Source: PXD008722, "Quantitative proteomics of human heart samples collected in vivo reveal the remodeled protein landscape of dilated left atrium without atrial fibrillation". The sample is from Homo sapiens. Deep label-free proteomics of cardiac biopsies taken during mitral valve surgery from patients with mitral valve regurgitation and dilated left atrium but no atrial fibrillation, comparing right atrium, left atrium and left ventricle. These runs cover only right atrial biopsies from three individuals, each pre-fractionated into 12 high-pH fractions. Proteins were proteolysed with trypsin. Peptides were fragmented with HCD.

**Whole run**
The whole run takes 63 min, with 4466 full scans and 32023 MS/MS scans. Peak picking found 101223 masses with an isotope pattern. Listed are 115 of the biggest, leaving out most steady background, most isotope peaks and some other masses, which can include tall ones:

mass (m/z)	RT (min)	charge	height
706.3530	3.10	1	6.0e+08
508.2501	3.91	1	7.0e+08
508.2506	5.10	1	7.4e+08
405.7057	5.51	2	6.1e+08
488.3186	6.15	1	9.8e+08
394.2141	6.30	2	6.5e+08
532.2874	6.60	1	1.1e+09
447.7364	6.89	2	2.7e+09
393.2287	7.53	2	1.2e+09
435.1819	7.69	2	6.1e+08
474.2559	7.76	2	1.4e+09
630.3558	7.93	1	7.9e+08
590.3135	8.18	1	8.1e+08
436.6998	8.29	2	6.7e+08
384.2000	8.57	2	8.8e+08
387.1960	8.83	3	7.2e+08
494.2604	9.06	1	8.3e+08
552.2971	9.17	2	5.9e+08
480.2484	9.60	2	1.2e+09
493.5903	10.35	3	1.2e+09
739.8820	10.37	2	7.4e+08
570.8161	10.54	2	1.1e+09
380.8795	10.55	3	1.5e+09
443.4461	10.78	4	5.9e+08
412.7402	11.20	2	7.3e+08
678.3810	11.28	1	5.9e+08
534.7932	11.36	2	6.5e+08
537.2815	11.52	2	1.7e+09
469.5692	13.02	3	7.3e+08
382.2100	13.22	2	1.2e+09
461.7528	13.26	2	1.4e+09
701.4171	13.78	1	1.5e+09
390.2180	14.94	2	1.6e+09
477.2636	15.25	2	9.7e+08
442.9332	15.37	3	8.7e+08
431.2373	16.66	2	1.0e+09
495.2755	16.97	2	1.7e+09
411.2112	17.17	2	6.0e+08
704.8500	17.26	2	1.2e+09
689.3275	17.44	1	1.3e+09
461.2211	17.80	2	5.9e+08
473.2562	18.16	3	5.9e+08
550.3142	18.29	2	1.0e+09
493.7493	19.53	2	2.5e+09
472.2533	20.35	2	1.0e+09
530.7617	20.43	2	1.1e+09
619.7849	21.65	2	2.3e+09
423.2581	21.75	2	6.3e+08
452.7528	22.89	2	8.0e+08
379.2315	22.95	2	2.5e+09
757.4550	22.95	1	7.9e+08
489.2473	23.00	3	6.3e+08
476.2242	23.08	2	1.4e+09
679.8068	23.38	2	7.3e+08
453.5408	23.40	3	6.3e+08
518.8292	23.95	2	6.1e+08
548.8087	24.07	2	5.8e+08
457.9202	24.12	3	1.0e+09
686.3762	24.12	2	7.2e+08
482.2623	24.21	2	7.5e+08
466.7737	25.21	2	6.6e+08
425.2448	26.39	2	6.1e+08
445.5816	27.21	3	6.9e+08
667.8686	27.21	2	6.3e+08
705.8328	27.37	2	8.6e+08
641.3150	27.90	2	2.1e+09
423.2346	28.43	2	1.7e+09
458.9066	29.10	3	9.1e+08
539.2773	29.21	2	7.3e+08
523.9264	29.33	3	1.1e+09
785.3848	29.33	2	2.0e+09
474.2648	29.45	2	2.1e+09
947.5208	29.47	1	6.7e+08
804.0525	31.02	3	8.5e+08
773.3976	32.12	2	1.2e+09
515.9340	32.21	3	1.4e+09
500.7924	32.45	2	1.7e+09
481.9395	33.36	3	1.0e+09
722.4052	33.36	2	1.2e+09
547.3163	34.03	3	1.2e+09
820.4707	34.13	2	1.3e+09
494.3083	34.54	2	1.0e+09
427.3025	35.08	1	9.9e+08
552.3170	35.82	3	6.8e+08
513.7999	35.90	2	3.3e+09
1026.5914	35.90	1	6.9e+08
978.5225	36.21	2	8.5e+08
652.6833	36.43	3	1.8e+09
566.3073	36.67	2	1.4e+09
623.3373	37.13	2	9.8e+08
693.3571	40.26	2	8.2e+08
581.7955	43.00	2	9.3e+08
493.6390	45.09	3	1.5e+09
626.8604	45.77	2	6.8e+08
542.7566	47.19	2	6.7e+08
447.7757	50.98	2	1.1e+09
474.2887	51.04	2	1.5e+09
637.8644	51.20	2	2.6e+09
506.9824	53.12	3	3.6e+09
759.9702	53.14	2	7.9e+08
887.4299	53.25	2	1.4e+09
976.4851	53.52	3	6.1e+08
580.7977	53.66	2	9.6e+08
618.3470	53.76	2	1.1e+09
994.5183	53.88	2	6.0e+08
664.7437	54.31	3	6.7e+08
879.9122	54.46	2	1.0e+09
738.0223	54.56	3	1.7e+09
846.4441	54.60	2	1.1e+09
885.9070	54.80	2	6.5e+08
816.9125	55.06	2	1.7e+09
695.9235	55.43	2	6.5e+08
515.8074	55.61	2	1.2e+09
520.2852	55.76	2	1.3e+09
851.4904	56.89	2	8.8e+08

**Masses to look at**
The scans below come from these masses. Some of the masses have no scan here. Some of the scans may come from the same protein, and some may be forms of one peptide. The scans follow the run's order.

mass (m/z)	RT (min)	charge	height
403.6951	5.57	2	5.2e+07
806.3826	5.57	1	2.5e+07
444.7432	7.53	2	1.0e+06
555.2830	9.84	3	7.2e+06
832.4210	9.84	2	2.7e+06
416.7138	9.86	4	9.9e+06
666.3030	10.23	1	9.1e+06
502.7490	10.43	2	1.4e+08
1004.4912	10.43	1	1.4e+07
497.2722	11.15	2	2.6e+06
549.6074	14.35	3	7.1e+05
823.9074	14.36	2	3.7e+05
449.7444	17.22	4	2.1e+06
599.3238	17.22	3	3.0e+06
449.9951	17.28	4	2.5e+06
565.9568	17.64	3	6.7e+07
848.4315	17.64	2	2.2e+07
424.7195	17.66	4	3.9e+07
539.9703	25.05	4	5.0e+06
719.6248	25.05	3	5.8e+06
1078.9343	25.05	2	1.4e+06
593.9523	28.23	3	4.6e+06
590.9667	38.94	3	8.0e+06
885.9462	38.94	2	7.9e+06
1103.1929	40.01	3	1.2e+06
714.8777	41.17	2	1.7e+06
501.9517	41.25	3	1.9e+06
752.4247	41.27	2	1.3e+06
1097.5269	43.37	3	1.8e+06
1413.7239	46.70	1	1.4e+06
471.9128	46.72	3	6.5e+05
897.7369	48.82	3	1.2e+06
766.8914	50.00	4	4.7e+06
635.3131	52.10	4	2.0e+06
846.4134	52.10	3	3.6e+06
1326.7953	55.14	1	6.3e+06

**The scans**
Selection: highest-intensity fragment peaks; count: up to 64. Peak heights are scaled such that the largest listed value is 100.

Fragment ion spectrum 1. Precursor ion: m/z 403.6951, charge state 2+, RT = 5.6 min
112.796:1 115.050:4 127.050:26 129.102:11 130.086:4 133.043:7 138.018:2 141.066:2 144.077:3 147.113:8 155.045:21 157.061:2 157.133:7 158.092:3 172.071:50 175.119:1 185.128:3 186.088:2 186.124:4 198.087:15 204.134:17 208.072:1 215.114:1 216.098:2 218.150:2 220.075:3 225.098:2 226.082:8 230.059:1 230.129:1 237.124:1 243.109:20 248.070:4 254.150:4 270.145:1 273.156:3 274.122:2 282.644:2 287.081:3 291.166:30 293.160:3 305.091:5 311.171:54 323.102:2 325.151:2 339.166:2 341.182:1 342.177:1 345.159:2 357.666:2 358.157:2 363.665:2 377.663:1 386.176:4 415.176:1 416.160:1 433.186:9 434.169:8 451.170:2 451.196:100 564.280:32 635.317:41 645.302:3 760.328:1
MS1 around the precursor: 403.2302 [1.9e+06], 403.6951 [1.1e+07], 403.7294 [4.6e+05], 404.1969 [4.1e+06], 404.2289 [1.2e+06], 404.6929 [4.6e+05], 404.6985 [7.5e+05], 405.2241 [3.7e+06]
Proposed peptides:
1) GNAIC[Carbamidomethyl]SGK [secure]
Protein: Titin (TTN, Q8WZ42)
Peak annotations: 451.20 -> y4 | 172.07 -> b2 | 635.32 -> y6 | 564.28 -> y5 | 291.17 -> y3 | 155.05 -> b2-NH3 | 243.11 -> b3 | 204.13 -> y2 | 129.10 -> y1-H2O | 433.19 -> y4-H2O | 226.08 -> b3-NH3 | 147.11 -> y1 | 434.17 -> y4-NH3 | 157.13 -> int AI-CO | 133.04 -> immonium C(cam) | 305.09 -> int C[Carbamidomethyl]SG | 248.07 -> int C[Carbamidomethyl]S | 186.12 -> y2-H2O | 130.09 -> y1-NH3 | 144.08 -> a2 | 220.08 -> int C[Carbamidomethyl]S-CO | 287.08 -> int C[Carbamidomethyl]SG-H2O | 158.09 -> int NA-CO | 273.16 -> y3-H2O | 185.13 -> int AI | 339.17 -> b4-NH3 | 274.12 -> int IC[Carbamidomethyl] | 345.16 -> int AIC[Carbamidomethyl] | 186.09 -> int NA | 282.64 -> y5^2 | 225.10 -> b3-H2O | 230.06 -> int C[Carbamidomethyl]S-H2O | 215.11 -> a3

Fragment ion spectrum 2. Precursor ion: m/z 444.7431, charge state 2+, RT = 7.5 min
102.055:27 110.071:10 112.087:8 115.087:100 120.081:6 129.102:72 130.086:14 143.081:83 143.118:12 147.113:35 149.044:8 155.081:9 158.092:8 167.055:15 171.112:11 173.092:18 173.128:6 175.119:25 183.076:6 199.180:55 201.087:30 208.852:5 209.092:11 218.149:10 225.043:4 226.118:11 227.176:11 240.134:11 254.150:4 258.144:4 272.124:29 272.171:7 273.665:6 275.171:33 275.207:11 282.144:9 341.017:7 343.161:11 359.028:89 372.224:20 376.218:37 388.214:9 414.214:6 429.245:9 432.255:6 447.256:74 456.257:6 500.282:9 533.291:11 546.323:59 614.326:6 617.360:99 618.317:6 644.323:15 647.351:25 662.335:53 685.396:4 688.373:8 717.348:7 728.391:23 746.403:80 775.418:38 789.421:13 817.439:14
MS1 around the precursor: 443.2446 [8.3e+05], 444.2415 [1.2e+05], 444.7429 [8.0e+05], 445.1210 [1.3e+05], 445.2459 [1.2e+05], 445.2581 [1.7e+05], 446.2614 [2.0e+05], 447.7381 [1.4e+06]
Proposed peptides:
1) AAEAVATGAK [secure]
Protein: Titin (TTN, Q8WZ42)
Peak annotations: 115.09 -> a2 | 617.36 -> y7 | 143.08 -> b2 | 746.40 -> y8 | 447.26 -> y5 | 129.10 -> y1-H2O | 546.32 -> y6 | 376.22 -> y4 | 147.11 -> y1 | 275.17 -> y3 | 201.09 -> int AE | 272.12 -> b3 | 102.06 -> immonium E | 728.39 -> y8-H2O | 173.09 -> int AT | 130.09 -> y1-NH3 | 817.44 -> y9 | 143.12 -> int AV-CO | 171.11 -> int AV | 343.16 -> b4 | 218.15 -> y2 | 429.25 -> y5-H2O | 155.08 -> int AT-H2O | 183.08 -> int AE-H2O | 273.67 -> y6^2 | 258.14 -> y3-NH3

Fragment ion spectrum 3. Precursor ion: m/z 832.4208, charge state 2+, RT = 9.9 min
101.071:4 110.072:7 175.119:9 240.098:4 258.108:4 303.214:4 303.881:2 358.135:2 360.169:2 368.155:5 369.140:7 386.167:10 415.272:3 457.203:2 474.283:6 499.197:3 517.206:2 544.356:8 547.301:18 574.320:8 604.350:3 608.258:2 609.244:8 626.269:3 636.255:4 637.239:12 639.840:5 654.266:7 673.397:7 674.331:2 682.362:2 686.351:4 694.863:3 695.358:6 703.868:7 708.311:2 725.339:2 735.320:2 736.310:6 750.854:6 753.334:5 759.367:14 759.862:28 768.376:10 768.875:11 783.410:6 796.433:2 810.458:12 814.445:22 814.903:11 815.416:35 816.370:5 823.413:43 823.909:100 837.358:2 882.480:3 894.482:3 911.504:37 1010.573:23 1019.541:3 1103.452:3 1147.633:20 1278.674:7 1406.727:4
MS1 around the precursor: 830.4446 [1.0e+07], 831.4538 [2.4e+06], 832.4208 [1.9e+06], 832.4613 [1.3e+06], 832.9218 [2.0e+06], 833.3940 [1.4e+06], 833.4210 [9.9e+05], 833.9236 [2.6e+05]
Proposed peptides:
1) QEQMHVTHEQIRK [secure]
Protein: Titin (TTN, Q8WZ42)
Peak annotations: 823.91 -> parent-NH3^2 | 823.41 -> parent-H2O^2 | 911.50 -> y7 | 1010.57 -> y8 | 1147.63 -> y9 | 759.37 -> b12^2 | 637.24 -> b5-NH3 | 810.46 -> y6 | 386.17 -> b3 | 544.36 -> y4 | 574.32 -> y9^2 | 703.87 -> y11^2 | 673.40 -> y5 | 1278.67 -> y10 | 369.14 -> b3-NH3 | 654.27 -> b5 | 110.07 -> immonium H | 750.85 -> b12-NH3^2 | 736.31 -> b6-NH3 | 695.36 -> y11-NH3^2 | 639.84 -> y10^2 | 753.33 -> b6 | 368.16 -> b3-H2O | 258.11 -> b2 | 636.26 -> b5-H2O | 240.10 -> b2-H2O | 101.07 -> a1 | 303.21 -> y2 | 1406.73 -> y11 | 694.86 -> y11-H2O^2 | 1103.45 -> b9-NH3 | 894.48 -> y7-NH3 | 499.20 -> b4-H2O | 626.27 -> a5 | 517.21 -> b4 | 725.34 -> a6 | 735.32 -> b6-H2O | 837.36 -> b7-NH3

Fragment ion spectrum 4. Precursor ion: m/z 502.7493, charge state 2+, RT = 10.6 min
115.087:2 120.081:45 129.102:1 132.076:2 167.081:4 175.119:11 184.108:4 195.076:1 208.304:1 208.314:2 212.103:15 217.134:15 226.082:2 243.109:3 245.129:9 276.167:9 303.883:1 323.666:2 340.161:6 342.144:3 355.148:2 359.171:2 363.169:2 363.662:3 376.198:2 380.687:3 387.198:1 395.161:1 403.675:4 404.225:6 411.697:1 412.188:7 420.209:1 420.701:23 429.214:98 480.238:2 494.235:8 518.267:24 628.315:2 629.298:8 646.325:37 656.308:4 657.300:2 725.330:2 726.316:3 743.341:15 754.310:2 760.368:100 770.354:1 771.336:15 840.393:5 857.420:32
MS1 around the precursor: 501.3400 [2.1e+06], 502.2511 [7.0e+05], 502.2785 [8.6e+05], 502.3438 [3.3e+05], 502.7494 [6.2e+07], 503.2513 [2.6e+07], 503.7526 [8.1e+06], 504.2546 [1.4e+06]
Proposed peptides:
1) FPNQNQTR [secure]
Protein: Cytochrome c oxidase subunit 6B1 (COX6B1, P14854)
Peak annotations: 760.37 -> y6 | 429.21 -> y7^2 | 120.08 -> immonium F | 646.33 -> y5 | 857.42 -> y7 | 518.27 -> y4 | 420.70 -> y7-NH3^2 | 212.10 -> int PN | 743.34 -> y6-NH3 | 217.13 -> a2 | 175.12 -> y1 | 245.13 -> b2 | 276.17 -> y2 | 629.30 -> y5-NH3 | 494.24 -> parent-NH3^2 | 404.23 -> y3 | 340.16 -> int PNQ | 840.39 -> y7-NH3 | 184.11 -> int PN-CO | 342.14 -> b3-NH3 | 380.69 -> y6^2 | 243.11 -> int NQ | 359.17 -> b3 | 323.67 -> y5^2 | 628.32 -> y5-H2O | 420.21 -> y7-H2O^2 | 387.20 -> y3-NH3

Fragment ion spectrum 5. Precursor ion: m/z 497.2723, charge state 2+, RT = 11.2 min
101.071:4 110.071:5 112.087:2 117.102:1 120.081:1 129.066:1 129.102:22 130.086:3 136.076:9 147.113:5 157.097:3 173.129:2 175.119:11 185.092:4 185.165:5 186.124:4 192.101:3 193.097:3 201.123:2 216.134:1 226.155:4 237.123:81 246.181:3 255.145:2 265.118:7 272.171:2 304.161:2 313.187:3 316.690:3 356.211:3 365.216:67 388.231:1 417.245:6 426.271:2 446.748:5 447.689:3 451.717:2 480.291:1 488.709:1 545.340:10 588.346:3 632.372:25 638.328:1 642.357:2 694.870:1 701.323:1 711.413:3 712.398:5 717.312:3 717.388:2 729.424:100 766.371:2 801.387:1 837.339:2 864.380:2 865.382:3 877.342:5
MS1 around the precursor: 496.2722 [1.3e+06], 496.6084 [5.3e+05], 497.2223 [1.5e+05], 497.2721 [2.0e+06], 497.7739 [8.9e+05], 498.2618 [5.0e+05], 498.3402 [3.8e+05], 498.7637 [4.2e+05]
Proposed peptides:
1) TYPSKIER [secure]
Protein: a variant or close relative of Titin (TTN, Q8WZ42)
Peak annotations: 729.42 -> y6 | 237.12 -> a2 | 365.22 -> y6^2 | 632.37 -> y5 | 175.12 -> y1 | 545.34 -> y4 | 136.08 -> immonium Y | 265.12 -> b2 | 417.25 -> y3 | 712.40 -> y6-NH3 | 446.75 -> y7^2 | 185.09 -> int PS | 157.10 -> int PS-CO | 316.69 -> y5^2 | 313.19 -> int PSK | 711.41 -> y6-H2O | 356.21 -> y6-H2O^2 | 112.09 -> immonium R-NH3 | 304.16 -> y2 | 426.27 -> int PSKI | 216.13 -> int SK

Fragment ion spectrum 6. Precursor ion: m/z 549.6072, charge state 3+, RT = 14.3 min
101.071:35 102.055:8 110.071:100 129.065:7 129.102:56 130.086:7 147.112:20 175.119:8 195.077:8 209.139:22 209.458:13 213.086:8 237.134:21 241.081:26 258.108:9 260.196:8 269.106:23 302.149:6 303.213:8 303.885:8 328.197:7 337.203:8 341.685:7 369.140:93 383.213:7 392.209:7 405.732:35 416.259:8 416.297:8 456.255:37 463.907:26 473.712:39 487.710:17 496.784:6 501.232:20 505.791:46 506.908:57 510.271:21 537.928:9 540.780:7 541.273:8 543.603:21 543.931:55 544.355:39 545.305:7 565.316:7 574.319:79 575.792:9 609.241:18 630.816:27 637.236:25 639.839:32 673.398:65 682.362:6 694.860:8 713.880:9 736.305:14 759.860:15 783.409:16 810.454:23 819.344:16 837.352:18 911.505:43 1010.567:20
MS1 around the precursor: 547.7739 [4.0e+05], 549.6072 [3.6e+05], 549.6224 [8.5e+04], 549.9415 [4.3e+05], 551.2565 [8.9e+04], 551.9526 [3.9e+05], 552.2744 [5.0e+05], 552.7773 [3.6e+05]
Compared with scan 3, the neutral mass is about 17.03 Da lighter. Recurring here: scan 3's y2, y4, y5, y6, y7, y8, y9^2 and y10^2. Moved by the same mass: scan 3's b2 to 241.08, b3 to 369.14, b5 to 637.24, b6 to 736.31.
Proposed peptides:
1) [Gln->pyro-Glu]-QEQMHVTHEQIRK [secure]
Protein: Titin (TTN, Q8WZ42)
Peak annotations: 110.07 -> immonium H | 369.14 -> b3 | 574.32 -> y9^2 | 673.40 -> y5 | 129.10 -> y1-H2O | 543.93 -> parent-NH3^3 | 505.79 -> y8^2 | 911.51 -> y7 | 544.36 -> y4 | 456.26 -> y7^2 | 101.07 -> immonium Q | 405.73 -> y6^2 | 639.84 -> y10^2 | 241.08 -> b2 | 637.24 -> b5 | 810.45 -> y6 | 269.11 -> int MH | 209.14 -> int HV-CO | 543.60 -> parent-H2O^3 | 237.13 -> int HV | 147.11 -> y1 | 1010.57 -> y8 | 837.35 -> b7 | 609.24 -> a5 | 487.71 -> b8^2 | 819.34 -> b7-H2O | 736.31 -> b6 | 258.11 -> int EQ | 337.20 -> y5^2 | 213.09 -> a2 | 416.30 -> y3 | 102.06 -> immonium E | 303.21 -> y2 | 694.86 -> y11-H2O^2 | 328.20 -> y5-H2O^2 | 565.32 -> y9-H2O^2 | 130.09 -> y1-NH3 | 496.78 -> y8-H2O^2

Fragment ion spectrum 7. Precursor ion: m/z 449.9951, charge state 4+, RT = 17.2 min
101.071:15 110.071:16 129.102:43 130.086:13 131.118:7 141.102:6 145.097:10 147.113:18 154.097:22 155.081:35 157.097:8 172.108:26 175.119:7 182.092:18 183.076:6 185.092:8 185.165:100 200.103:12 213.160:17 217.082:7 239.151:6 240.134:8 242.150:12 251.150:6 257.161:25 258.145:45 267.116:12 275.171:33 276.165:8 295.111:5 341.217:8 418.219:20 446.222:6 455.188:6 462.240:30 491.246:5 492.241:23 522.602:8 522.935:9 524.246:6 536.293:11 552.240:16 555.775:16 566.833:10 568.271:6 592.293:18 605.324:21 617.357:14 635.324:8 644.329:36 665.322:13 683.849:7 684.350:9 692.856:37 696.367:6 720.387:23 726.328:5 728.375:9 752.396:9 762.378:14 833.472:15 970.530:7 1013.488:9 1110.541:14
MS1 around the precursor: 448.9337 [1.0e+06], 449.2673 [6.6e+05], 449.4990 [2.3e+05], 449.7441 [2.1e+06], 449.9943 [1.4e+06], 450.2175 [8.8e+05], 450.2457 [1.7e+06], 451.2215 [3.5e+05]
Proposed peptides:
1) VIQAPSETHIKTTDQK as its M+1 isotope [secure]
Protein: Titin (TTN, Q8WZ42)
Peak annotations: 185.17 -> a2 | 258.15 -> y2-NH3 | 129.10 -> y1-H2O | 692.86 -> y12^2 | 644.33 -> y11^2 | 275.17 -> y2 | 462.24 -> y12^3 | 172.11 -> int QA-CO | 257.16 -> y2-H2O | 720.39 -> y6 | 147.11 -> y1 | 592.29 -> y5 | 213.16 -> b2 | 110.07 -> immonium H | 552.24 -> int PSETH | 101.07 -> immonium Q | 833.47 -> y7 | 665.32 -> int PSETHI | 130.09 -> y1-NH3 | 200.10 -> int QA | 242.15 -> int IQ | 536.29 -> y9^2 | 752.40 -> b14-H2O^2 | 728.38 -> y13^2 | 684.35 -> y12-H2O^2+i | 635.32 -> y11-H2O^2 | 185.09 -> int PS | 341.22 -> b3 | 157.10 -> int PS-CO | 683.85 -> y12-H2O^2 | 970.53 -> y8 | 217.08 -> int SE | 455.19 -> int SETH | 251.15 -> int HI | 446.22 -> int KTTD | 491.25 -> y4

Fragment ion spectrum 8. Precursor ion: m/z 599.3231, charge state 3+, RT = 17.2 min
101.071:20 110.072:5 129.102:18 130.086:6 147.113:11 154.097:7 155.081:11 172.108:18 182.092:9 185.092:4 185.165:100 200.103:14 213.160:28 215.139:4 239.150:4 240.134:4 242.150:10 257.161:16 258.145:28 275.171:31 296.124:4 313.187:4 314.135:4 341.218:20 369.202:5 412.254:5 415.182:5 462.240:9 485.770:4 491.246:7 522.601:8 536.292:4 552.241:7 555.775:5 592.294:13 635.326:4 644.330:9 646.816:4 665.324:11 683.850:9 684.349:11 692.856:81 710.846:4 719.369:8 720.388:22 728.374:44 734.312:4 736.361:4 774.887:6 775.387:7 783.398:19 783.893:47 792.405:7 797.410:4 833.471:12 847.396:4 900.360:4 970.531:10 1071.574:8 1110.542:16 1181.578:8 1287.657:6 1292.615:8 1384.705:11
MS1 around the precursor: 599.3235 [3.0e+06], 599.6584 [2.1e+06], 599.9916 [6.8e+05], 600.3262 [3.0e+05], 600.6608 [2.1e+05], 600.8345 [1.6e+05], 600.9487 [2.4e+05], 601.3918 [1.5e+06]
Proposed peptides:
1) VIQAPSETHIKTTDQK [secure]
Protein: Titin (TTN, Q8WZ42)
Peak annotations: 185.17 -> a2 | 692.86 -> y12^2 | 783.89 -> y14-NH3^2 | 728.37 -> y13^2 | 275.17 -> y2 | 258.15 -> y2-NH3 | 213.16 -> b2 | 720.39 -> y6 | 341.22 -> b3 | 101.07 -> immonium Q | 783.40 -> y14-H2O^2 | 172.11 -> int QA-CO | 129.10 -> y1-H2O | 257.16 -> y2-H2O | 200.10 -> int QA | 592.29 -> y5 | 833.47 -> y7 | 1384.71 -> y12 | 665.32 -> int PSETHI | 684.35 -> y12-NH3^2 | 147.11 -> y1 | 242.15 -> int IQ | 970.53 -> y8 | 644.33 -> y11^2 | 683.85 -> y12-H2O^2 | 1071.57 -> y9 | 719.37 -> y13-H2O^2 | 792.41 -> y14^2 | 552.24 -> int PSETH | 491.25 -> y4 | 1287.66 -> y11 | 130.09 -> y1-NH3 | 415.18 -> int PSET | 412.25 -> b4 | 110.07 -> immonium H | 314.14 -> int PSE | 536.29 -> y9^2 | 296.12 -> int PSE-H2O | 635.33 -> y11-H2O^2 | 185.09 -> int PS | 313.19 -> int IQA | 485.77 -> y8^2

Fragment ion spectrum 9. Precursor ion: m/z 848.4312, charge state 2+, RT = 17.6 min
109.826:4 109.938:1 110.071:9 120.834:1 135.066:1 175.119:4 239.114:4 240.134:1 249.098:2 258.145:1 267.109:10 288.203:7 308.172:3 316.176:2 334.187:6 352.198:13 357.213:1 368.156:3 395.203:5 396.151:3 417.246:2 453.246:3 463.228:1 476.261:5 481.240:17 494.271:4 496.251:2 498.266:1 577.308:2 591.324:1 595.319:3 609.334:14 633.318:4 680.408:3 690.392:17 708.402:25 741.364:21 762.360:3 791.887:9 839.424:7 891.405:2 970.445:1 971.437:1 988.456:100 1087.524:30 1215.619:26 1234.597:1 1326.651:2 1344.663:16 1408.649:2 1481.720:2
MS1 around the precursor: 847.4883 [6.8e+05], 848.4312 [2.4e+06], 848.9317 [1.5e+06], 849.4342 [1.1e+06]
Proposed peptides:
1) ITHEKVPEESEELR [secure]
Protein: Titin (TTN, Q8WZ42)
Peak annotations: 988.46 -> y8 | 1087.52 -> y9 | 1215.62 -> y10 | 708.40 -> b6 | 741.36 -> y12^2 | 690.39 -> b6-H2O | 481.24 -> b4 | 1344.66 -> y11 | 609.33 -> b5 | 352.20 -> b3 | 267.11 -> int HE | 791.89 -> y13^2 | 110.07 -> immonium H | 839.42 -> parent-H2O^2 | 288.20 -> y2 | 334.19 -> b3-H2O | 395.20 -> int HEK | 175.12 -> y1 | 633.32 -> y5 | 239.11 -> int TH | 494.27 -> int HEKV | 762.36 -> y6 | 453.25 -> a4 | 368.16 -> int THE | 680.41 -> a6 | 249.10 -> int HE-H2O | 496.25 -> int THEK | 1326.65 -> y11-H2O | 1481.72 -> y12 | 1408.65 -> b12 | 891.41 -> y7 | 417.25 -> y3 | 240.13 -> int EK-H2O | 591.32 -> b5-H2O | 971.44 -> y8-NH3 | 463.23 -> b4-H2O | 970.45 -> y8-H2O | 357.21 -> int EKV | 258.15 -> int EK

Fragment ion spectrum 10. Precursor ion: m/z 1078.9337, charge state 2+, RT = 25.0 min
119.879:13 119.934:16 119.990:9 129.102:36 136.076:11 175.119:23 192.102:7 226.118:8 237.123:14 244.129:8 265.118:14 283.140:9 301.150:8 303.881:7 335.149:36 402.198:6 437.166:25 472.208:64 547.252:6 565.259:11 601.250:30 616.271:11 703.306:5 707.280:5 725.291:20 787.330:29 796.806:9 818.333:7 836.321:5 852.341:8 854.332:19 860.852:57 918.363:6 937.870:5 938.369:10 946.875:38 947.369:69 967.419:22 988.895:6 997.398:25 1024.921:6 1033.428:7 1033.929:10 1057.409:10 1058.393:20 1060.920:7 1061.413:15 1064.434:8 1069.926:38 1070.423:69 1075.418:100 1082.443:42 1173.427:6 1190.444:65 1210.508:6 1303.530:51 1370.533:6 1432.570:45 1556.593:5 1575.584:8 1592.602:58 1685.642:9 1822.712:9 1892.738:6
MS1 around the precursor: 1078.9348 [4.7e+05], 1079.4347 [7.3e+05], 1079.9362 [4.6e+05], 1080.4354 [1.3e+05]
Proposed peptides:
1) YTGDKC[Carbamidomethyl]ELDQC[Carbamidomethyl]WEHC[Carbamidomethyl]R [secure]
Protein: Prolow-density lipoprotein receptor-related protein 1 (LRP1, Q07954)
Peak annotations: 1075.42 -> y7 | 947.37 -> y14^2+i | 1070.42 -> parent-NH3^2 | 1190.44 -> y8 | 472.21 -> y3 | 1592.60 -> y11 | 860.85 -> y12^2 | 1303.53 -> y9 | 1432.57 -> y10 | 1082.44 -> b9 | 1069.93 -> parent-H2O^2 | 946.88 -> y14^2 | 335.15 -> y2 | 601.25 -> y4 | 787.33 -> y5 | 437.17 -> b4 | 997.40 -> y15^2 | 175.12 -> y1 | 967.42 -> b8 | 1058.39 -> y7-NH3 | 725.29 -> b6 | 854.33 -> b7 | 265.12 -> b2 | 237.12 -> a2 | 136.08 -> immonium Y | 565.26 -> b5 | 938.37 -> y14-NH3^2 | 1057.41 -> y7-H2O | 1685.64 -> b13 | 1822.71 -> b14 | 796.81 -> y11^2 | 1575.58 -> y11-NH3 | 301.15 -> int GDK | 1064.43 -> b9-H2O | 244.13 -> int DK | 852.34 -> y12-NH3^2 | 1892.74 -> y14 | 988.90 -> y15-NH3^2 | 1210.51 -> b10 | 918.36 -> y13^2 | 547.25 -> b5-H2O | 1370.53 -> b11 | 1173.43 -> y8-NH3 | 402.20 -> int TGDK | 707.28 -> b6-H2O | 836.32 -> b7-H2O | 937.87 -> y14-H2O^2

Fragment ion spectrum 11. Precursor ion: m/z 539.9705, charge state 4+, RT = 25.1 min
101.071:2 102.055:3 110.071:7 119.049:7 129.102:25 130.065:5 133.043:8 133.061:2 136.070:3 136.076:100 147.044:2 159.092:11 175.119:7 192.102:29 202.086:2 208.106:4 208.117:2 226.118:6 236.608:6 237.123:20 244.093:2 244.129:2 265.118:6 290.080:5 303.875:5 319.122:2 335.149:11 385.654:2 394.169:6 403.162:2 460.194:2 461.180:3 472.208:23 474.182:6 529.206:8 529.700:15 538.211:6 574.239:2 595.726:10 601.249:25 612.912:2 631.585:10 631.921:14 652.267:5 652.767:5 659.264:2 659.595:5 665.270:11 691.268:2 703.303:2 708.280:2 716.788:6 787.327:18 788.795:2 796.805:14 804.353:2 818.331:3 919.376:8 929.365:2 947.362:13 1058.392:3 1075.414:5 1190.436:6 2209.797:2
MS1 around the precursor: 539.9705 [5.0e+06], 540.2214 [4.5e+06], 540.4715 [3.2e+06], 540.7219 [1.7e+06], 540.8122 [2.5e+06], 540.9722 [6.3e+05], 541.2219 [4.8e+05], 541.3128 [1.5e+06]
Same neutral mass as scan 10, at another charge and at about the same time. Shared peaks include scan 10's y1, y2, y3, y4, y5, y7, y8 and y11^2.
Proposed peptides:
1) YTGDKC[Carbamidomethyl]ELDQC[Carbamidomethyl]WEHC[Carbamidomethyl]R [secure]
Protein: Prolow-density lipoprotein receptor-related protein 1 (LRP1, Q07954)
Peak annotations: 136.08 -> immonium Y | 601.25 -> y4 | 472.21 -> y3 | 237.12 -> a2 | 787.33 -> y5 | 529.70 -> y7-NH3^2 | 796.81 -> y11^2 | 631.92 -> y14^3+i | 947.36 -> y6 | 159.09 -> immonium W | 665.27 -> y15^3 | 335.15 -> y2 | 631.59 -> y14^3 | 595.73 -> y8^2 | 133.04 -> immonium C(cam) | 529.21 -> y7-H2O^2 | 175.12 -> y1 | 110.07 -> immonium H | 394.17 -> y5^2 | 474.18 -> y6^2 | 1190.44 -> y8 | 236.61 -> y3^2 | 538.21 -> y7^2 | 265.12 -> b2 | 716.79 -> y10^2 | 1075.41 -> y7 | 290.08 -> int C[Carbamidomethyl]E | 652.77 -> y9^2+i | 652.27 -> y9^2 | 1058.39 -> y7-NH3 | 102.06 -> immonium E | 461.18 -> int GDKC[Carbamidomethyl] | 101.07 -> immonium Q | 385.65 -> y5-NH3^2 | 244.13 -> int DK | 574.24 -> y12^3 | 403.16 -> int C[Carbamidomethyl]EL | 244.09 -> int DQ

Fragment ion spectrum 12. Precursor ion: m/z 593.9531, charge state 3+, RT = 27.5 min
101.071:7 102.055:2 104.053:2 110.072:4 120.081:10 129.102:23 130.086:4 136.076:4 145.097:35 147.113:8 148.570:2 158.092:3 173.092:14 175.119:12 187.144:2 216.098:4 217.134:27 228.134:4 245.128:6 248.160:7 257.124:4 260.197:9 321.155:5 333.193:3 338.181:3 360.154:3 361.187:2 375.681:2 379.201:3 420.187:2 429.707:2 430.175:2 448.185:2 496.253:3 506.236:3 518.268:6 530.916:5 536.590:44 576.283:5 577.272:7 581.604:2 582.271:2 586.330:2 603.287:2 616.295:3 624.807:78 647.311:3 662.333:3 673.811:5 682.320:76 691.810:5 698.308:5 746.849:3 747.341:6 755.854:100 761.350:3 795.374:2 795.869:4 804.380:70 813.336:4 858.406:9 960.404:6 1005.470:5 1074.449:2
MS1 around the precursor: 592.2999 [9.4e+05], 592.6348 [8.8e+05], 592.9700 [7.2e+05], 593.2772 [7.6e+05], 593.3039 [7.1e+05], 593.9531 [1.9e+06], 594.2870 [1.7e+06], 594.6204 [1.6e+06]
Proposed peptides:
1) TAPFDSRFPNQ[Deamidated]NQTR [probable]
2) TAPFDSRFPN[Deamidated]QNQTR [outside chance]
Too few site-determining ions to place the modification firmly.
Protein: Cytochrome c oxidase subunit 6B1 (COX6B1, P14854)
Peak annotations (first sequence): 755.85 -> y12^2 | 624.81 -> y10^2 | 682.32 -> y11^2 | 804.38 -> y13^2 | 536.59 -> y13^3 | 145.10 -> a2 | 217.13 -> int PF-CO | 173.09 -> b2 | 175.12 -> y1 | 120.08 -> immonium F | 858.41 -> y7 | 101.07 -> immonium Q | 747.34 -> y12-NH3^2 | 245.13 -> int PF | 518.27 -> y4 | 673.81 -> y11-NH3^2 | 1005.47 -> y8 | 795.87 -> y13-NH3^2 | 360.15 -> int PFD | 158.09 -> y1-NH3 | 647.31 -> y5 | 761.35 -> y6 | 746.85 -> y12-H2O^2 | 506.24 -> int FDSR | 616.30 -> y10-NH3^2 | 795.37 -> y13-H2O^2 | 603.29 -> int PFDSR | 429.71 -> y7^2

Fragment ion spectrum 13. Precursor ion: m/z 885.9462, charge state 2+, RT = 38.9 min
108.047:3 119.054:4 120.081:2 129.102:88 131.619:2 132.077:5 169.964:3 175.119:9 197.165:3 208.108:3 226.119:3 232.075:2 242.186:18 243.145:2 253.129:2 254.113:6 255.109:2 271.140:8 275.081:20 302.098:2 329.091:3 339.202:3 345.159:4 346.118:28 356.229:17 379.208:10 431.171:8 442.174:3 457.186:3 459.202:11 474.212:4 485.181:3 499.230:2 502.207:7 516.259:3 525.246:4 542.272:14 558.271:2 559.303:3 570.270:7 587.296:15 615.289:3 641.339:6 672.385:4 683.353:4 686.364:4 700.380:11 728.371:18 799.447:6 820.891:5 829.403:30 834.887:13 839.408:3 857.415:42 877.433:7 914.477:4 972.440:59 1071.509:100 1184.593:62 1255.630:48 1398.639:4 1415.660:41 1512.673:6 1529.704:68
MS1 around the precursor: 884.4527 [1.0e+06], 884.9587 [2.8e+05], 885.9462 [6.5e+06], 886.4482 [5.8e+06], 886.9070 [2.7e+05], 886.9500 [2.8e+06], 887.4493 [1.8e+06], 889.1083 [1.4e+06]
Proposed peptides:
1) IKNC[Carbamidomethyl]AIVDESVYGFR [secure]
Protein: Titin (TTN, Q8WZ42)
Peak annotations: 1071.51 -> y9 | 1529.70 -> y13 | 1184.59 -> y10 | 972.44 -> y8 | 1255.63 -> y11 | 857.42 -> y7 | 1415.66 -> y12 | 829.40 -> y14^2 | 346.12 -> int NC[Carbamidomethyl]A | 275.08 -> int NC[Carbamidomethyl] | 242.19 -> b2 | 728.37 -> y6 | 356.23 -> b3 | 587.30 -> b5 | 542.27 -> y4 | 459.20 -> int NC[Carbamidomethyl]AI | 700.38 -> b6 | 379.21 -> y3 | 175.12 -> y1 | 877.43 -> parent-NH3^2 | 570.27 -> b5-NH3 | 799.45 -> b7 | 641.34 -> y5 | 1512.67 -> y13-NH3 | 820.89 -> y14-NH3^2 | 672.39 -> a6 | 474.21 -> int KNC[Carbamidomethyl]A | 345.16 -> int C[Carbamidomethyl]AI | 525.25 -> y4-NH3 | 683.35 -> b6-NH3 | 1398.64 -> y12-NH3 | 914.48 -> b8 | 516.26 -> b4 | 559.30 -> a5 | 339.20 -> b3-NH3 | 839.41 -> y7-H2O | 243.15 -> int KN | 499.23 -> b4-NH3 | 232.08 -> int C[Carbamidomethyl]A | 120.08 -> immonium F

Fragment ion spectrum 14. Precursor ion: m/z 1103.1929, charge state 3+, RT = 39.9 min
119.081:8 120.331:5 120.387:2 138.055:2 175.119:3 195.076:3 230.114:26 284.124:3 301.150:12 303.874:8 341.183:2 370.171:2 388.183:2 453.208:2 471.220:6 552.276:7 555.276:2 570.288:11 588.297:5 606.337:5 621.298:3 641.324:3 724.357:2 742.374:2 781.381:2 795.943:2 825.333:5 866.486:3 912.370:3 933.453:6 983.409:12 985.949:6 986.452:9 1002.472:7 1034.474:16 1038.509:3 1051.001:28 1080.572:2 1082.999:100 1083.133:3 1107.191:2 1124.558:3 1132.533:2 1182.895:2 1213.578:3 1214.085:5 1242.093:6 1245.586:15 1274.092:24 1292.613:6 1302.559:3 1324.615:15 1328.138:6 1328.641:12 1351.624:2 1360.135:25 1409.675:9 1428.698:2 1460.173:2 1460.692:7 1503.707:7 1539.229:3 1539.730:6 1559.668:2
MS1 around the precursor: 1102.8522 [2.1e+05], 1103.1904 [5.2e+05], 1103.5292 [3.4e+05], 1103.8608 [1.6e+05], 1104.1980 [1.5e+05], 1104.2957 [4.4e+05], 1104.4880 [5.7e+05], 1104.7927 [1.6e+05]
Proposed peptides:
1) TQASTVATGPEVPPPWKQEGYVASSSEAEM[Oxidation]R as its M+1 isotope [secure]
Protein: Titin (TTN, Q8WZ42)
Peak annotations: 1083.00 -> y19^2 | 1051.00 -> y19-CH4SO^2 | 230.11 -> b2 | 1360.14 -> y25^2 | 1274.09 -> y23^2 | 1034.47 -> y18^2 | 1324.62 -> y24^2 | 1245.59 -> y22^2 | 1328.64 -> b26^2 | 301.15 -> b3 | 983.41 -> y9 | 570.29 -> b6-H2O | 986.45 -> y17^2+i | 1409.68 -> y26^2 | 1002.47 -> y18-CH4SO^2 | 1503.71 -> y28^2 | 1539.73 -> y29^2+i | 1328.14 -> y25-CH4SO^2 | 1292.61 -> y24-CH4SO^2 | 1242.09 -> y23-CH4SO^2 | 471.22 -> b5-H2O | 985.95 -> y17^2 | 1214.09 -> y22-CH4SO^2+i | 588.30 -> b6 | 606.34 -> int PPPWK | 825.33 -> y7 | 1213.58 -> y22-CH4SO^2 | 1302.56 -> y12 | 912.37 -> y8 | 641.32 -> b7-H2O | 284.12 -> b3-NH3 | 175.12 -> y1 | 1539.23 -> y29^2 | 1124.56 -> b12-H2O | 1428.70 -> b28^2 | 742.37 -> b8-H2O | 1351.62 -> y25-NH3^2 | 388.18 -> b4 | 1559.67 -> y14 | 370.17 -> b4-H2O | 1132.53 -> y20^2

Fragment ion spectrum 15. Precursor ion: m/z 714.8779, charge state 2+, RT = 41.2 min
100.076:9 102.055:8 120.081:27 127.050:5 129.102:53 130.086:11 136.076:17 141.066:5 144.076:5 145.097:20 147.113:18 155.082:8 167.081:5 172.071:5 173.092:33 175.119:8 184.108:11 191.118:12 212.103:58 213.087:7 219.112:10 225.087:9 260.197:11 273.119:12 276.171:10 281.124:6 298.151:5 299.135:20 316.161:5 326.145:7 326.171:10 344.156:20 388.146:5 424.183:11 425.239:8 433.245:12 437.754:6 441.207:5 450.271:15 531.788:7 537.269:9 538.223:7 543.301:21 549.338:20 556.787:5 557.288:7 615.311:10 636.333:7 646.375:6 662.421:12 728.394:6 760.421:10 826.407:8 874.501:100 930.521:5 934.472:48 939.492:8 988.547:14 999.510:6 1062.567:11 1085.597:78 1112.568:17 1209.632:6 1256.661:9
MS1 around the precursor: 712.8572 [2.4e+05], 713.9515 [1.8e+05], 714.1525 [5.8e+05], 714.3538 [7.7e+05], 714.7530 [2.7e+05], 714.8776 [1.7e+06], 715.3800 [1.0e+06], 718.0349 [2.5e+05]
Proposed peptides:
1) ATGNPNPDIVW[Trp->Kynurenin]LK [probable]
Protein: Titin (TTN, Q8WZ42)
Peak annotations: 874.50 -> y7 | 1085.60 -> y9 | 212.10 -> b3-H2O | 129.10 -> y1-H2O | 173.09 -> b2 | 543.30 -> y9^2 | 145.10 -> a2 | 344.16 -> b4 | 549.34 -> y4 | 147.11 -> y1 | 450.27 -> y3 | 988.55 -> y8 | 273.12 -> int TGN | 662.42 -> y5 | 433.25 -> y3-NH3 | 424.18 -> b5-NH3 | 260.20 -> y2 | 130.09 -> y1-NH3 | 615.31 -> int PDIVW[Trp->Kynurenin] | 760.42 -> y6-NH3 | 326.17 -> int PDI | 537.27 -> int PNPDI | 1256.66 -> y11 | 425.24 -> int PDIV | 155.08 -> b2-H2O | 326.15 -> b4-H2O | 538.22 -> b6-NH3 | 213.09 -> int PD | 636.33 -> int PNPDIV | 728.39 -> int PDIVW[Trp->Kynurenin]L | 437.75 -> y7^2 | 144.08 -> int GN-CO | 172.07 -> int GN | 316.16 -> a4 | 441.21 -> b5

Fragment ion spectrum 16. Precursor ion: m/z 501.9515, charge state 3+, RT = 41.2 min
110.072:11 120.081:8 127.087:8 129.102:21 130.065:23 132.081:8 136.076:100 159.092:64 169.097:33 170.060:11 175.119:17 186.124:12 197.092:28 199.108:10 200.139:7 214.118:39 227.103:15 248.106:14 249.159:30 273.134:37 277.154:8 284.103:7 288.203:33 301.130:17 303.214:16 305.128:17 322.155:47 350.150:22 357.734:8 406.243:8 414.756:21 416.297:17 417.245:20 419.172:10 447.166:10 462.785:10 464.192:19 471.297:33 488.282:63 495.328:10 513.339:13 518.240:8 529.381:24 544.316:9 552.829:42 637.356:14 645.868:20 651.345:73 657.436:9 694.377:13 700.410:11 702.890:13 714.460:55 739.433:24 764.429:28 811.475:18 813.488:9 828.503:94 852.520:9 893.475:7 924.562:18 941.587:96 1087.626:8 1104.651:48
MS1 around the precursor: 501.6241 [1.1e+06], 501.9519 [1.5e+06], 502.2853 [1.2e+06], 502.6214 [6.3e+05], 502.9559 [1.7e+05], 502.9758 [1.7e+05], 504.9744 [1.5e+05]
Proposed peptides:
1) VNWYLNGQLIRK [secure]
Protein: Titin (TTN, Q8WZ42)
Peak annotations: 136.08 -> immonium Y | 941.59 -> y8 | 828.50 -> y7 | 159.09 -> immonium W | 714.46 -> y6 | 1104.65 -> y9 | 322.16 -> int WY-CO | 552.83 -> y9^2 | 214.12 -> b2 | 273.13 -> int NW-CO | 471.30 -> y8^2 | 249.16 -> int YL-CO | 197.09 -> b2-NH3 | 529.38 -> y4 | 350.15 -> int WY | 129.10 -> y1-H2O | 414.76 -> y7^2 | 645.87 -> y10^2 | 464.19 -> int NWY | 811.48 -> y7-NH3 | 924.56 -> y8-NH3 | 301.13 -> int NW | 416.30 -> y3 | 303.21 -> y2 | 637.36 -> y10-NH3^2 | 702.89 -> y11^2 | 694.38 -> y11-NH3^2 | 186.12 -> a2 | 462.79 -> y8-NH3^2 | 544.32 -> y9-NH3^2 | 657.44 -> y5 | 357.73 -> y6^2 | 277.15 -> int YL | 1087.63 -> y9-NH3 | 406.24 -> y7-NH3^2 | 200.14 -> y3-NH3^2

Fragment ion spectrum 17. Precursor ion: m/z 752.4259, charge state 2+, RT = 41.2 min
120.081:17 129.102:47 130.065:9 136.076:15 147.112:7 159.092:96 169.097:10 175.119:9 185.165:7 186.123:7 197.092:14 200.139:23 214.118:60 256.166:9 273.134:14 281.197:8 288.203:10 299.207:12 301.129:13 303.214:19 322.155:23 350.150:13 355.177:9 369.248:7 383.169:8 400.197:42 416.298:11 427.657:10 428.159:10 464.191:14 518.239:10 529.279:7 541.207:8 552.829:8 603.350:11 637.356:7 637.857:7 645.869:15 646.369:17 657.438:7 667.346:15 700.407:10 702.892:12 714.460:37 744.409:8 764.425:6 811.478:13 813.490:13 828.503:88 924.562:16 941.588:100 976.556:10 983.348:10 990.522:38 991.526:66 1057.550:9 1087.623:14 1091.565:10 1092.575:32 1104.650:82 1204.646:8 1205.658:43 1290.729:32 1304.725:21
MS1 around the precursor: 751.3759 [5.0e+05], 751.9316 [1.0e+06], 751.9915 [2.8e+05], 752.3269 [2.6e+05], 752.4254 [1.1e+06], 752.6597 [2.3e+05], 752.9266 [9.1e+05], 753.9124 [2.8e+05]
The same neutral mass as scan 16, at another charge and at about the same time. Shared peaks include scan 16's y5, y6, y7, y8, y9, y9^2, y10^2 and y11^2.
Proposed peptides:
1) VNWYLNGQLIRK [secure]
Protein: Titin (TTN, Q8WZ42)
Peak annotations: 941.59 -> y8 | 159.09 -> immonium W | 828.50 -> y7 | 1104.65 -> y9 | 214.12 -> b2 | 129.10 -> y1-H2O | 400.20 -> b3 | 714.46 -> y6 | 1290.73 -> y10 | 322.16 -> int WY-CO | 303.21 -> y2 | 646.37 -> y10^2+i | 924.56 -> y8-NH3 | 136.08 -> immonium Y | 645.87 -> y10^2 | 1087.62 -> y9-NH3 | 273.13 -> int NW-CO | 464.19 -> int NWY | 197.09 -> b2-NH3 | 350.15 -> int WY | 811.48 -> y7-NH3 | 301.13 -> int NW | 702.89 -> y11^2 | 416.30 -> y3 | 552.83 -> y9^2 | 383.17 -> b3-NH3 | 637.86 -> y10-NH3^2+i | 186.12 -> a2 | 147.11 -> y1 | 657.44 -> y5 | 637.36 -> y10-NH3^2

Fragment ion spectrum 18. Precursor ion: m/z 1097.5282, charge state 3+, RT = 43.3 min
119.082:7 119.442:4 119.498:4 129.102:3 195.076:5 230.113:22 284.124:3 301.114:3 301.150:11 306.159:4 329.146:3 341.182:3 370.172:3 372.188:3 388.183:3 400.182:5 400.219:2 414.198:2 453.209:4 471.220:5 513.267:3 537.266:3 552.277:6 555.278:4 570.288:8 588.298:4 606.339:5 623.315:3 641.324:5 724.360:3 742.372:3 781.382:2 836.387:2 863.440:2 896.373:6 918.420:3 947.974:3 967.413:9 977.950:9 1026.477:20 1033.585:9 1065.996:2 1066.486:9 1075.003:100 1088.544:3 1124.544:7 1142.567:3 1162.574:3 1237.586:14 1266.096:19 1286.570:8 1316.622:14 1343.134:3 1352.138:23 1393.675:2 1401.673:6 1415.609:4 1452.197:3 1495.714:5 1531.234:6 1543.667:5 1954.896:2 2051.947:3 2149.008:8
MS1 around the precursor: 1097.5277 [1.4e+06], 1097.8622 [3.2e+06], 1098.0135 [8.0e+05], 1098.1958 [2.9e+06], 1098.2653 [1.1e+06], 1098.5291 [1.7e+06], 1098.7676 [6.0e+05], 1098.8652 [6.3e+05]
Proposed peptides:
1) TQASTVATGPEVPPPWKQEGYVASSSEAEMR [secure]
Protein: Titin (TTN, Q8WZ42)
Peak annotations: 1075.00 -> y19^2 | 1352.14 -> y25^2 | 230.11 -> b2 | 1026.48 -> y18^2 | 1266.10 -> y23^2 | 1316.62 -> y24^2 | 1237.59 -> y22^2 | 301.15 -> b3 | 977.95 -> y17^2 | 967.41 -> y9 | 1066.49 -> y10 | 2149.01 -> y19 | 1286.57 -> y12 | 570.29 -> b6-H2O | 1124.54 -> y20^2 | 1531.23 -> y29^2 | 1401.67 -> y26^2 | 896.37 -> y8 | 1543.67 -> y14 | 641.32 -> b7-H2O | 471.22 -> b5-H2O | 1495.71 -> y28^2 | 606.34 -> int PPPWK | 1415.61 -> y13 | 306.16 -> y2 | 588.30 -> b6 | 1452.20 -> y27^2 | 388.18 -> b4 | 1343.13 -> y25-H2O^2 | 2051.95 -> y18 | 1162.57 -> b22^2 | 370.17 -> b4-H2O | 1142.57 -> b12 | 742.37 -> b8-H2O | 284.12 -> b3-NH3 | 1954.90 -> y17 | 1066.00 -> y19-H2O^2 | 836.39 -> y15^2

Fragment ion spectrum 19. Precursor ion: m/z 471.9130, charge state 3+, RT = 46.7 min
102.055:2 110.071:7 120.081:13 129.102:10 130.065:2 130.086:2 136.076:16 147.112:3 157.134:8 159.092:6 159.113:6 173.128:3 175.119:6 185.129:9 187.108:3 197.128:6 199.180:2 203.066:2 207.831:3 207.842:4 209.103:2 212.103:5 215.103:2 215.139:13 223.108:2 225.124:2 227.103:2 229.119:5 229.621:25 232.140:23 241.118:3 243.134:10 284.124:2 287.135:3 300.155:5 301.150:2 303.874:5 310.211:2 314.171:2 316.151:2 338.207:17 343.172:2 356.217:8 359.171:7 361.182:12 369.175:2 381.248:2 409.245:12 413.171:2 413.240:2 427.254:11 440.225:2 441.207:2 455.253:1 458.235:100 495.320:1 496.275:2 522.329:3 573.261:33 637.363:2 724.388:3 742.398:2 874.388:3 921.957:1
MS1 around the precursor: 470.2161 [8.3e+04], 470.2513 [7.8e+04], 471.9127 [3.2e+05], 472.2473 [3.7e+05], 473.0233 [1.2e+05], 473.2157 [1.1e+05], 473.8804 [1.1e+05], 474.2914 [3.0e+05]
Proposed peptides:
1) ELLALDSVDPEGR [secure]
Protein: BAG family molecular chaperone regulator 3 (BAG3, O95817)
Peak annotations: 458.24 -> y4 | 573.26 -> y5 | 229.62 -> y4^2 | 232.14 -> y2 | 338.21 -> b3-H2O | 215.14 -> a2 | 409.25 -> b4-H2O | 361.18 -> y3 | 427.25 -> b4 | 243.13 -> b2 | 185.13 -> int LA | 157.13 -> int LA-CO | 356.22 -> b3 | 159.11 -> int SV-CO | 175.12 -> y1 | 229.12 -> int LD | 300.16 -> int ALD | 874.39 -> y8 | 522.33 -> b5-H2O | 187.11 -> int SV | 287.14 -> y5^2 | 724.39 -> b7-H2O | 215.10 -> int VD | 343.17 -> y3-H2O | 316.15 -> int LDS | 227.10 -> int PE | 284.12 -> int PEG | 440.23 -> y4-H2O | 413.24 -> int LALD | 102.06 -> a1 | 441.21 -> y4-NH3 | 742.40 -> b7 | 203.07 -> int DS | 225.12 -> b2-H2O

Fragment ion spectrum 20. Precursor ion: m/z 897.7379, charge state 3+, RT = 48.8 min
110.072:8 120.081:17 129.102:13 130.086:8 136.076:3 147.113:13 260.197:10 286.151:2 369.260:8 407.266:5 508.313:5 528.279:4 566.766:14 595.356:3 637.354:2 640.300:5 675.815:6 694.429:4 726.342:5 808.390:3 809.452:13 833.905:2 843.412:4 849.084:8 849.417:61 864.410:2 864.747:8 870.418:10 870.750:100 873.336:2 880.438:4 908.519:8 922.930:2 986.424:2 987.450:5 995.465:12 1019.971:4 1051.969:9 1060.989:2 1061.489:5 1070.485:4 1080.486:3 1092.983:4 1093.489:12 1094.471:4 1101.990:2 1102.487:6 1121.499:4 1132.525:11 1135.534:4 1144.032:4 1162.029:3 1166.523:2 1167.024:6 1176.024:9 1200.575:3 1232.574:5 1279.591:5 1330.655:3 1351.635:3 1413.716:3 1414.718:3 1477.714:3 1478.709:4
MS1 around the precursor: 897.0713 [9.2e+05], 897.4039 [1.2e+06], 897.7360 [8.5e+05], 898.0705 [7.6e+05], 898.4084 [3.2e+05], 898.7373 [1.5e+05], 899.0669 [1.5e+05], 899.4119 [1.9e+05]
Proposed peptides: none found

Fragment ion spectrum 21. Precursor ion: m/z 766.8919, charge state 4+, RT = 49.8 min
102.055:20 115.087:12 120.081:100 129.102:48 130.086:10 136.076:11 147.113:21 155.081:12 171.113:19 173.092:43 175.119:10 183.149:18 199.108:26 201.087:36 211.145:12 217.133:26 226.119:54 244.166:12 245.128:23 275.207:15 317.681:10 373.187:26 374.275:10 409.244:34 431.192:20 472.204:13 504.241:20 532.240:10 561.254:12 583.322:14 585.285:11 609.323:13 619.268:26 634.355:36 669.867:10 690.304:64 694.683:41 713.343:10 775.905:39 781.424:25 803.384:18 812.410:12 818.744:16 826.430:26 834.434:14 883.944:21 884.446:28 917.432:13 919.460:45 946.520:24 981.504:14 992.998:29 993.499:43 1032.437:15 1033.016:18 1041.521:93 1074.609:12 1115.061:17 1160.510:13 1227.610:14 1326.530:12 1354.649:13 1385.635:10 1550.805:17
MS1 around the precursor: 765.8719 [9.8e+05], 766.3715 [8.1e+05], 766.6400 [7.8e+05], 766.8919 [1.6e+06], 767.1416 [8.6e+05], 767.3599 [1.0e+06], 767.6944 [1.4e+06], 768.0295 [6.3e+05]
Proposed peptides:
1) AEPTPLPQFPFADTPDTYKSEAGVEVKK as its M+2 isotope [secure]
Protein: Titin (TTN, Q8WZ42)
Peak annotations: 120.08 -> immonium F | 1041.52 -> y19^2 | 226.12 -> int PQ | 129.10 -> y1-H2O | 919.46 -> y17^2 | 173.09 -> a2 | 993.50 -> y18^2+i | 694.68 -> y19^3 | 775.91 -> y14^2 | 201.09 -> b2 | 634.36 -> int PTPLPQ | 409.24 -> int PTPL | 993.00 -> y18^2 | 884.45 -> y16^2+i | 826.43 -> y15^2 | 373.19 -> int PQF | 217.13 -> int FP-CO | 199.11 -> int PT | 946.52 -> y9 | 245.13 -> int FP | 147.11 -> y1 | 883.94 -> y16^2 | 102.06 -> immonium E | 431.19 -> int PFAD | 171.11 -> int PT-CO | 1033.02 -> y19-NH3^2 | 183.15 -> int PL-CO | 1550.81 -> y14 | 1115.06 -> y20^2 | 818.74 -> y22^3 | 275.21 -> y2 | 1227.61 -> y22^2 | 583.32 -> int PLPQF | 834.43 -> b8 | 981.50 -> b9 | 609.32 -> b6 | 211.15 -> int PL | 1074.61 -> y10 | 136.08 -> immonium Y | 374.28 -> y3 | 130.09 -> y1-NH3 | 532.24 -> int PFADT | 669.87 -> y12^2

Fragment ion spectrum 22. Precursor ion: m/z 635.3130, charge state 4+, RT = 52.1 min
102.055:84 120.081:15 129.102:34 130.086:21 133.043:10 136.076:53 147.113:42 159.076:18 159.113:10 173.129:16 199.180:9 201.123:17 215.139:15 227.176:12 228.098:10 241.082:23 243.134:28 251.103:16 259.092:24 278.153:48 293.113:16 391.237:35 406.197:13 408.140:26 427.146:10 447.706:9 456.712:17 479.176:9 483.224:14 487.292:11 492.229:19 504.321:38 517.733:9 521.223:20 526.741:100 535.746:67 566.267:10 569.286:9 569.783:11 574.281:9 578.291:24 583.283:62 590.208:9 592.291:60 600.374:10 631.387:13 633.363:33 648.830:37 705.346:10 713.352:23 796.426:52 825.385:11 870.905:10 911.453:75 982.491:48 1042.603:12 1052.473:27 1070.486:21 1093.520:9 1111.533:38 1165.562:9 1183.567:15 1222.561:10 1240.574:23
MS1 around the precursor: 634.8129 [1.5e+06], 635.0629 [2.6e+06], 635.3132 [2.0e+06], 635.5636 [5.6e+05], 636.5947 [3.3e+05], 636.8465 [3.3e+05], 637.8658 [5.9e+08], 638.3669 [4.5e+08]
Proposed peptides:
1) NKHGETSASASLLEEADYELLMK as its M+2 isotope [secure]
Protein: Titin (TTN, Q8WZ42)
Peak annotations: 526.74 -> b11-H2O^2 | 102.06 -> immonium E | 911.45 -> y7 | 535.75 -> b11^2 | 583.28 -> b12-H2O^2 | 592.29 -> b12^2 | 136.08 -> immonium Y | 796.43 -> y6 | 278.15 -> y2 | 982.49 -> y8 | 147.11 -> y1 | 1111.53 -> y9 | 504.32 -> y4 | 648.83 -> b13^2 | 391.24 -> y3 | 129.10 -> y1-H2O | 633.36 -> y5 | 243.13 -> int LE | 1052.47 -> b11-H2O | 408.14 -> int DYE | 259.09 -> int EE | 713.35 -> b14^2 | 241.08 -> int EE-H2O | 1240.57 -> y10 | 1070.49 -> b11 | 130.09 -> y1-NH3 | 521.22 -> int DYEL | 492.23 -> b10^2 | 159.08 -> int SA | 201.12 -> int SL | 456.71 -> b9^2 | 173.13 -> int SL-CO | 293.11 -> int YE | 1183.57 -> b12 | 215.14 -> int LE-CO | 483.22 -> b10-H2O^2 | 406.20 -> int YEL | 227.18 -> int LL | 825.39 -> b8 | 487.29 -> y4-NH3 | 566.27 -> b5 | 1222.56 -> y10-H2O | 870.91 -> b17^2 | 479.18 -> int EADY | 1165.56 -> b12-H2O | 1093.52 -> y9-H2O | 199.18 -> int LL-CO | 447.71 -> b9-H2O^2 | 574.28 -> y21^4

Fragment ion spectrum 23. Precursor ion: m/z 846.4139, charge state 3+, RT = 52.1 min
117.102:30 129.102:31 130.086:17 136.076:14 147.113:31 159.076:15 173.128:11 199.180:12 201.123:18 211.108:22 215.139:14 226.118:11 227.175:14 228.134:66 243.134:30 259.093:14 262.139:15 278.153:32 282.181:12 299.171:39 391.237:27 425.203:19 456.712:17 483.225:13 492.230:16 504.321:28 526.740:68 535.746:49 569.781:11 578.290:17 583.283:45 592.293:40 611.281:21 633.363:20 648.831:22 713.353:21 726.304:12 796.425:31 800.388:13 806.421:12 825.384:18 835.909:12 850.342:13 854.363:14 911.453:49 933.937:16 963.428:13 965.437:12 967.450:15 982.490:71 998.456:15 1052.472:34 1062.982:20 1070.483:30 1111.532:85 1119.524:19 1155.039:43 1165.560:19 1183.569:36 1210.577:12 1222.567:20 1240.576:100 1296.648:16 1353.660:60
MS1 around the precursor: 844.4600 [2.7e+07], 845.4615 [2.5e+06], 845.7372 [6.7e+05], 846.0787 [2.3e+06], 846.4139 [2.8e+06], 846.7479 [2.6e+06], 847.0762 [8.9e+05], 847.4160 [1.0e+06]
Proposed peptides:
1) NKHGETSASASLLEEADYELLMK as its M+1 isotope [secure]
Protein: Titin (TTN, Q8WZ42)
Peak annotations: 1240.58 -> y10 | 1111.53 -> y9 | 982.49 -> y8 | 526.74 -> b11-H2O^2 | 1353.66 -> y11 | 911.45 -> y7 | 535.75 -> b11^2 | 583.28 -> b12-H2O^2 | 592.29 -> b12^2 | 1183.57 -> b12 | 1052.47 -> b11-H2O | 278.15 -> y2 | 129.10 -> y1-H2O | 796.43 -> y6 | 147.11 -> y1 | 243.13 -> int LE | 1070.48 -> b11 | 504.32 -> y4 | 391.24 -> y3 | 648.83 -> b13^2 | 713.35 -> b14^2 | 1222.57 -> y10-H2O | 633.36 -> y5 | 1165.56 -> b12-H2O | 825.38 -> b8 | 201.12 -> int SL | 456.71 -> b9^2 | 130.09 -> y1-NH3 | 1296.65 -> b13 | 492.23 -> b10^2 | 159.08 -> int SA | 136.08 -> immonium Y | 215.14 -> int LE-CO | 227.18 -> int LL | 259.09 -> int EE | 483.23 -> b10-H2O^2 | 199.18 -> int LL-CO | 965.44 -> b10-H2O | 226.12 -> b2-NH3 | 173.13 -> int SL-CO

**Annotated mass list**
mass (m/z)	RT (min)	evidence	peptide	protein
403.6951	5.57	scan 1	GNAIC[Carbamidomethyl]SGK	TTN
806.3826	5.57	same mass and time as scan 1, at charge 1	GNAIC[Carbamidomethyl]SGK	TTN
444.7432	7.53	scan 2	AAEAVATGAK	TTN
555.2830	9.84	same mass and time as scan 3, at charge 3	QEQMHVTHEQIRK	TTN
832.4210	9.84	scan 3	QEQMHVTHEQIRK	TTN
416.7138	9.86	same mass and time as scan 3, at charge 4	QEQMHVTHEQIRK	TTN
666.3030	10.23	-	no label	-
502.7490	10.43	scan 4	FPNQNQTR	COX6B1
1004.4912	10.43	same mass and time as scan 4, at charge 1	FPNQNQTR	COX6B1
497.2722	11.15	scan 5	TYPSKIER	a variant or close relative of TTN
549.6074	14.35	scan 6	[Gln->pyro-Glu]-QEQMHVTHEQIRK	TTN
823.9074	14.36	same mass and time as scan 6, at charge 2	[Gln->pyro-Glu]-QEQMHVTHEQIRK	TTN
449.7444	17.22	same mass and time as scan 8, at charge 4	VIQAPSETHIKTTDQK	TTN
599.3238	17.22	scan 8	VIQAPSETHIKTTDQK	TTN
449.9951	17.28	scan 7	VIQAPSETHIKTTDQK as its M+1 isotope	TTN
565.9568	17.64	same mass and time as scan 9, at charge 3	ITHEKVPEESEELR	TTN
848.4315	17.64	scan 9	ITHEKVPEESEELR	TTN
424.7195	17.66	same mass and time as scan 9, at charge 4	ITHEKVPEESEELR	TTN
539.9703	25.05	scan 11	YTGDKC[Carbamidomethyl]ELDQC[Carbamidomethyl]WEHC[Carbamidomethyl]R	LRP1
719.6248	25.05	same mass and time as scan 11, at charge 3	YTGDKC[Carbamidomethyl]ELDQC[Carbamidomethyl]WEHC[Carbamidomethyl]R	LRP1
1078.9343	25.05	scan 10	YTGDKC[Carbamidomethyl]ELDQC[Carbamidomethyl]WEHC[Carbamidomethyl]R	LRP1
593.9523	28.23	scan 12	TAPFDSRFPNQ[Deamidated]NQTR (site uncertain)	COX6B1
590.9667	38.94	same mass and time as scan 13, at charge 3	IKNC[Carbamidomethyl]AIVDESVYGFR	TTN
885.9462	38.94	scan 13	IKNC[Carbamidomethyl]AIVDESVYGFR	TTN
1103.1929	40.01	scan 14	TQASTVATGPEVPPPWKQEGYVASSSEAEM[Oxidation]R as its M+1 isotope	TTN
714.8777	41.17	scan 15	ATGNPNPDIVW[Trp->Kynurenin]LK	TTN
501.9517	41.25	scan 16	VNWYLNGQLIRK	TTN
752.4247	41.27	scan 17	VNWYLNGQLIRK	TTN
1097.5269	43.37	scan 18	TQASTVATGPEVPPPWKQEGYVASSSEAEMR	TTN
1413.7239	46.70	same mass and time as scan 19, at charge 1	ELLALDSVDPEGR	BAG3
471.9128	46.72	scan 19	ELLALDSVDPEGR	BAG3
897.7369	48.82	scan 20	no label	-
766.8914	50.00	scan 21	AEPTPLPQFPFADTPDTYKSEAGVEVKK as its M+2 isotope	TTN
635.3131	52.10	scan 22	NKHGETSASASLLEEADYELLMK as its M+2 isotope	TTN
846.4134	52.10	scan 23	NKHGETSASASLLEEADYELLMK as its M+1 isotope	TTN
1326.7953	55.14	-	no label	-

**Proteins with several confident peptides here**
- Scans 1, 2, 3, 5, 6, 7, 8, 9, 13, 14, 15, 16, 17, 18, 21, 22 and 23: 12 peptides of Titin (TTN, Q8WZ42) or of its close relatives.
- Scans 4 and 12: 2 peptides of Cytochrome c oxidase subunit 6B1 (COX6B1, P14854). These scans cover residues 14-28 of its 86 residues.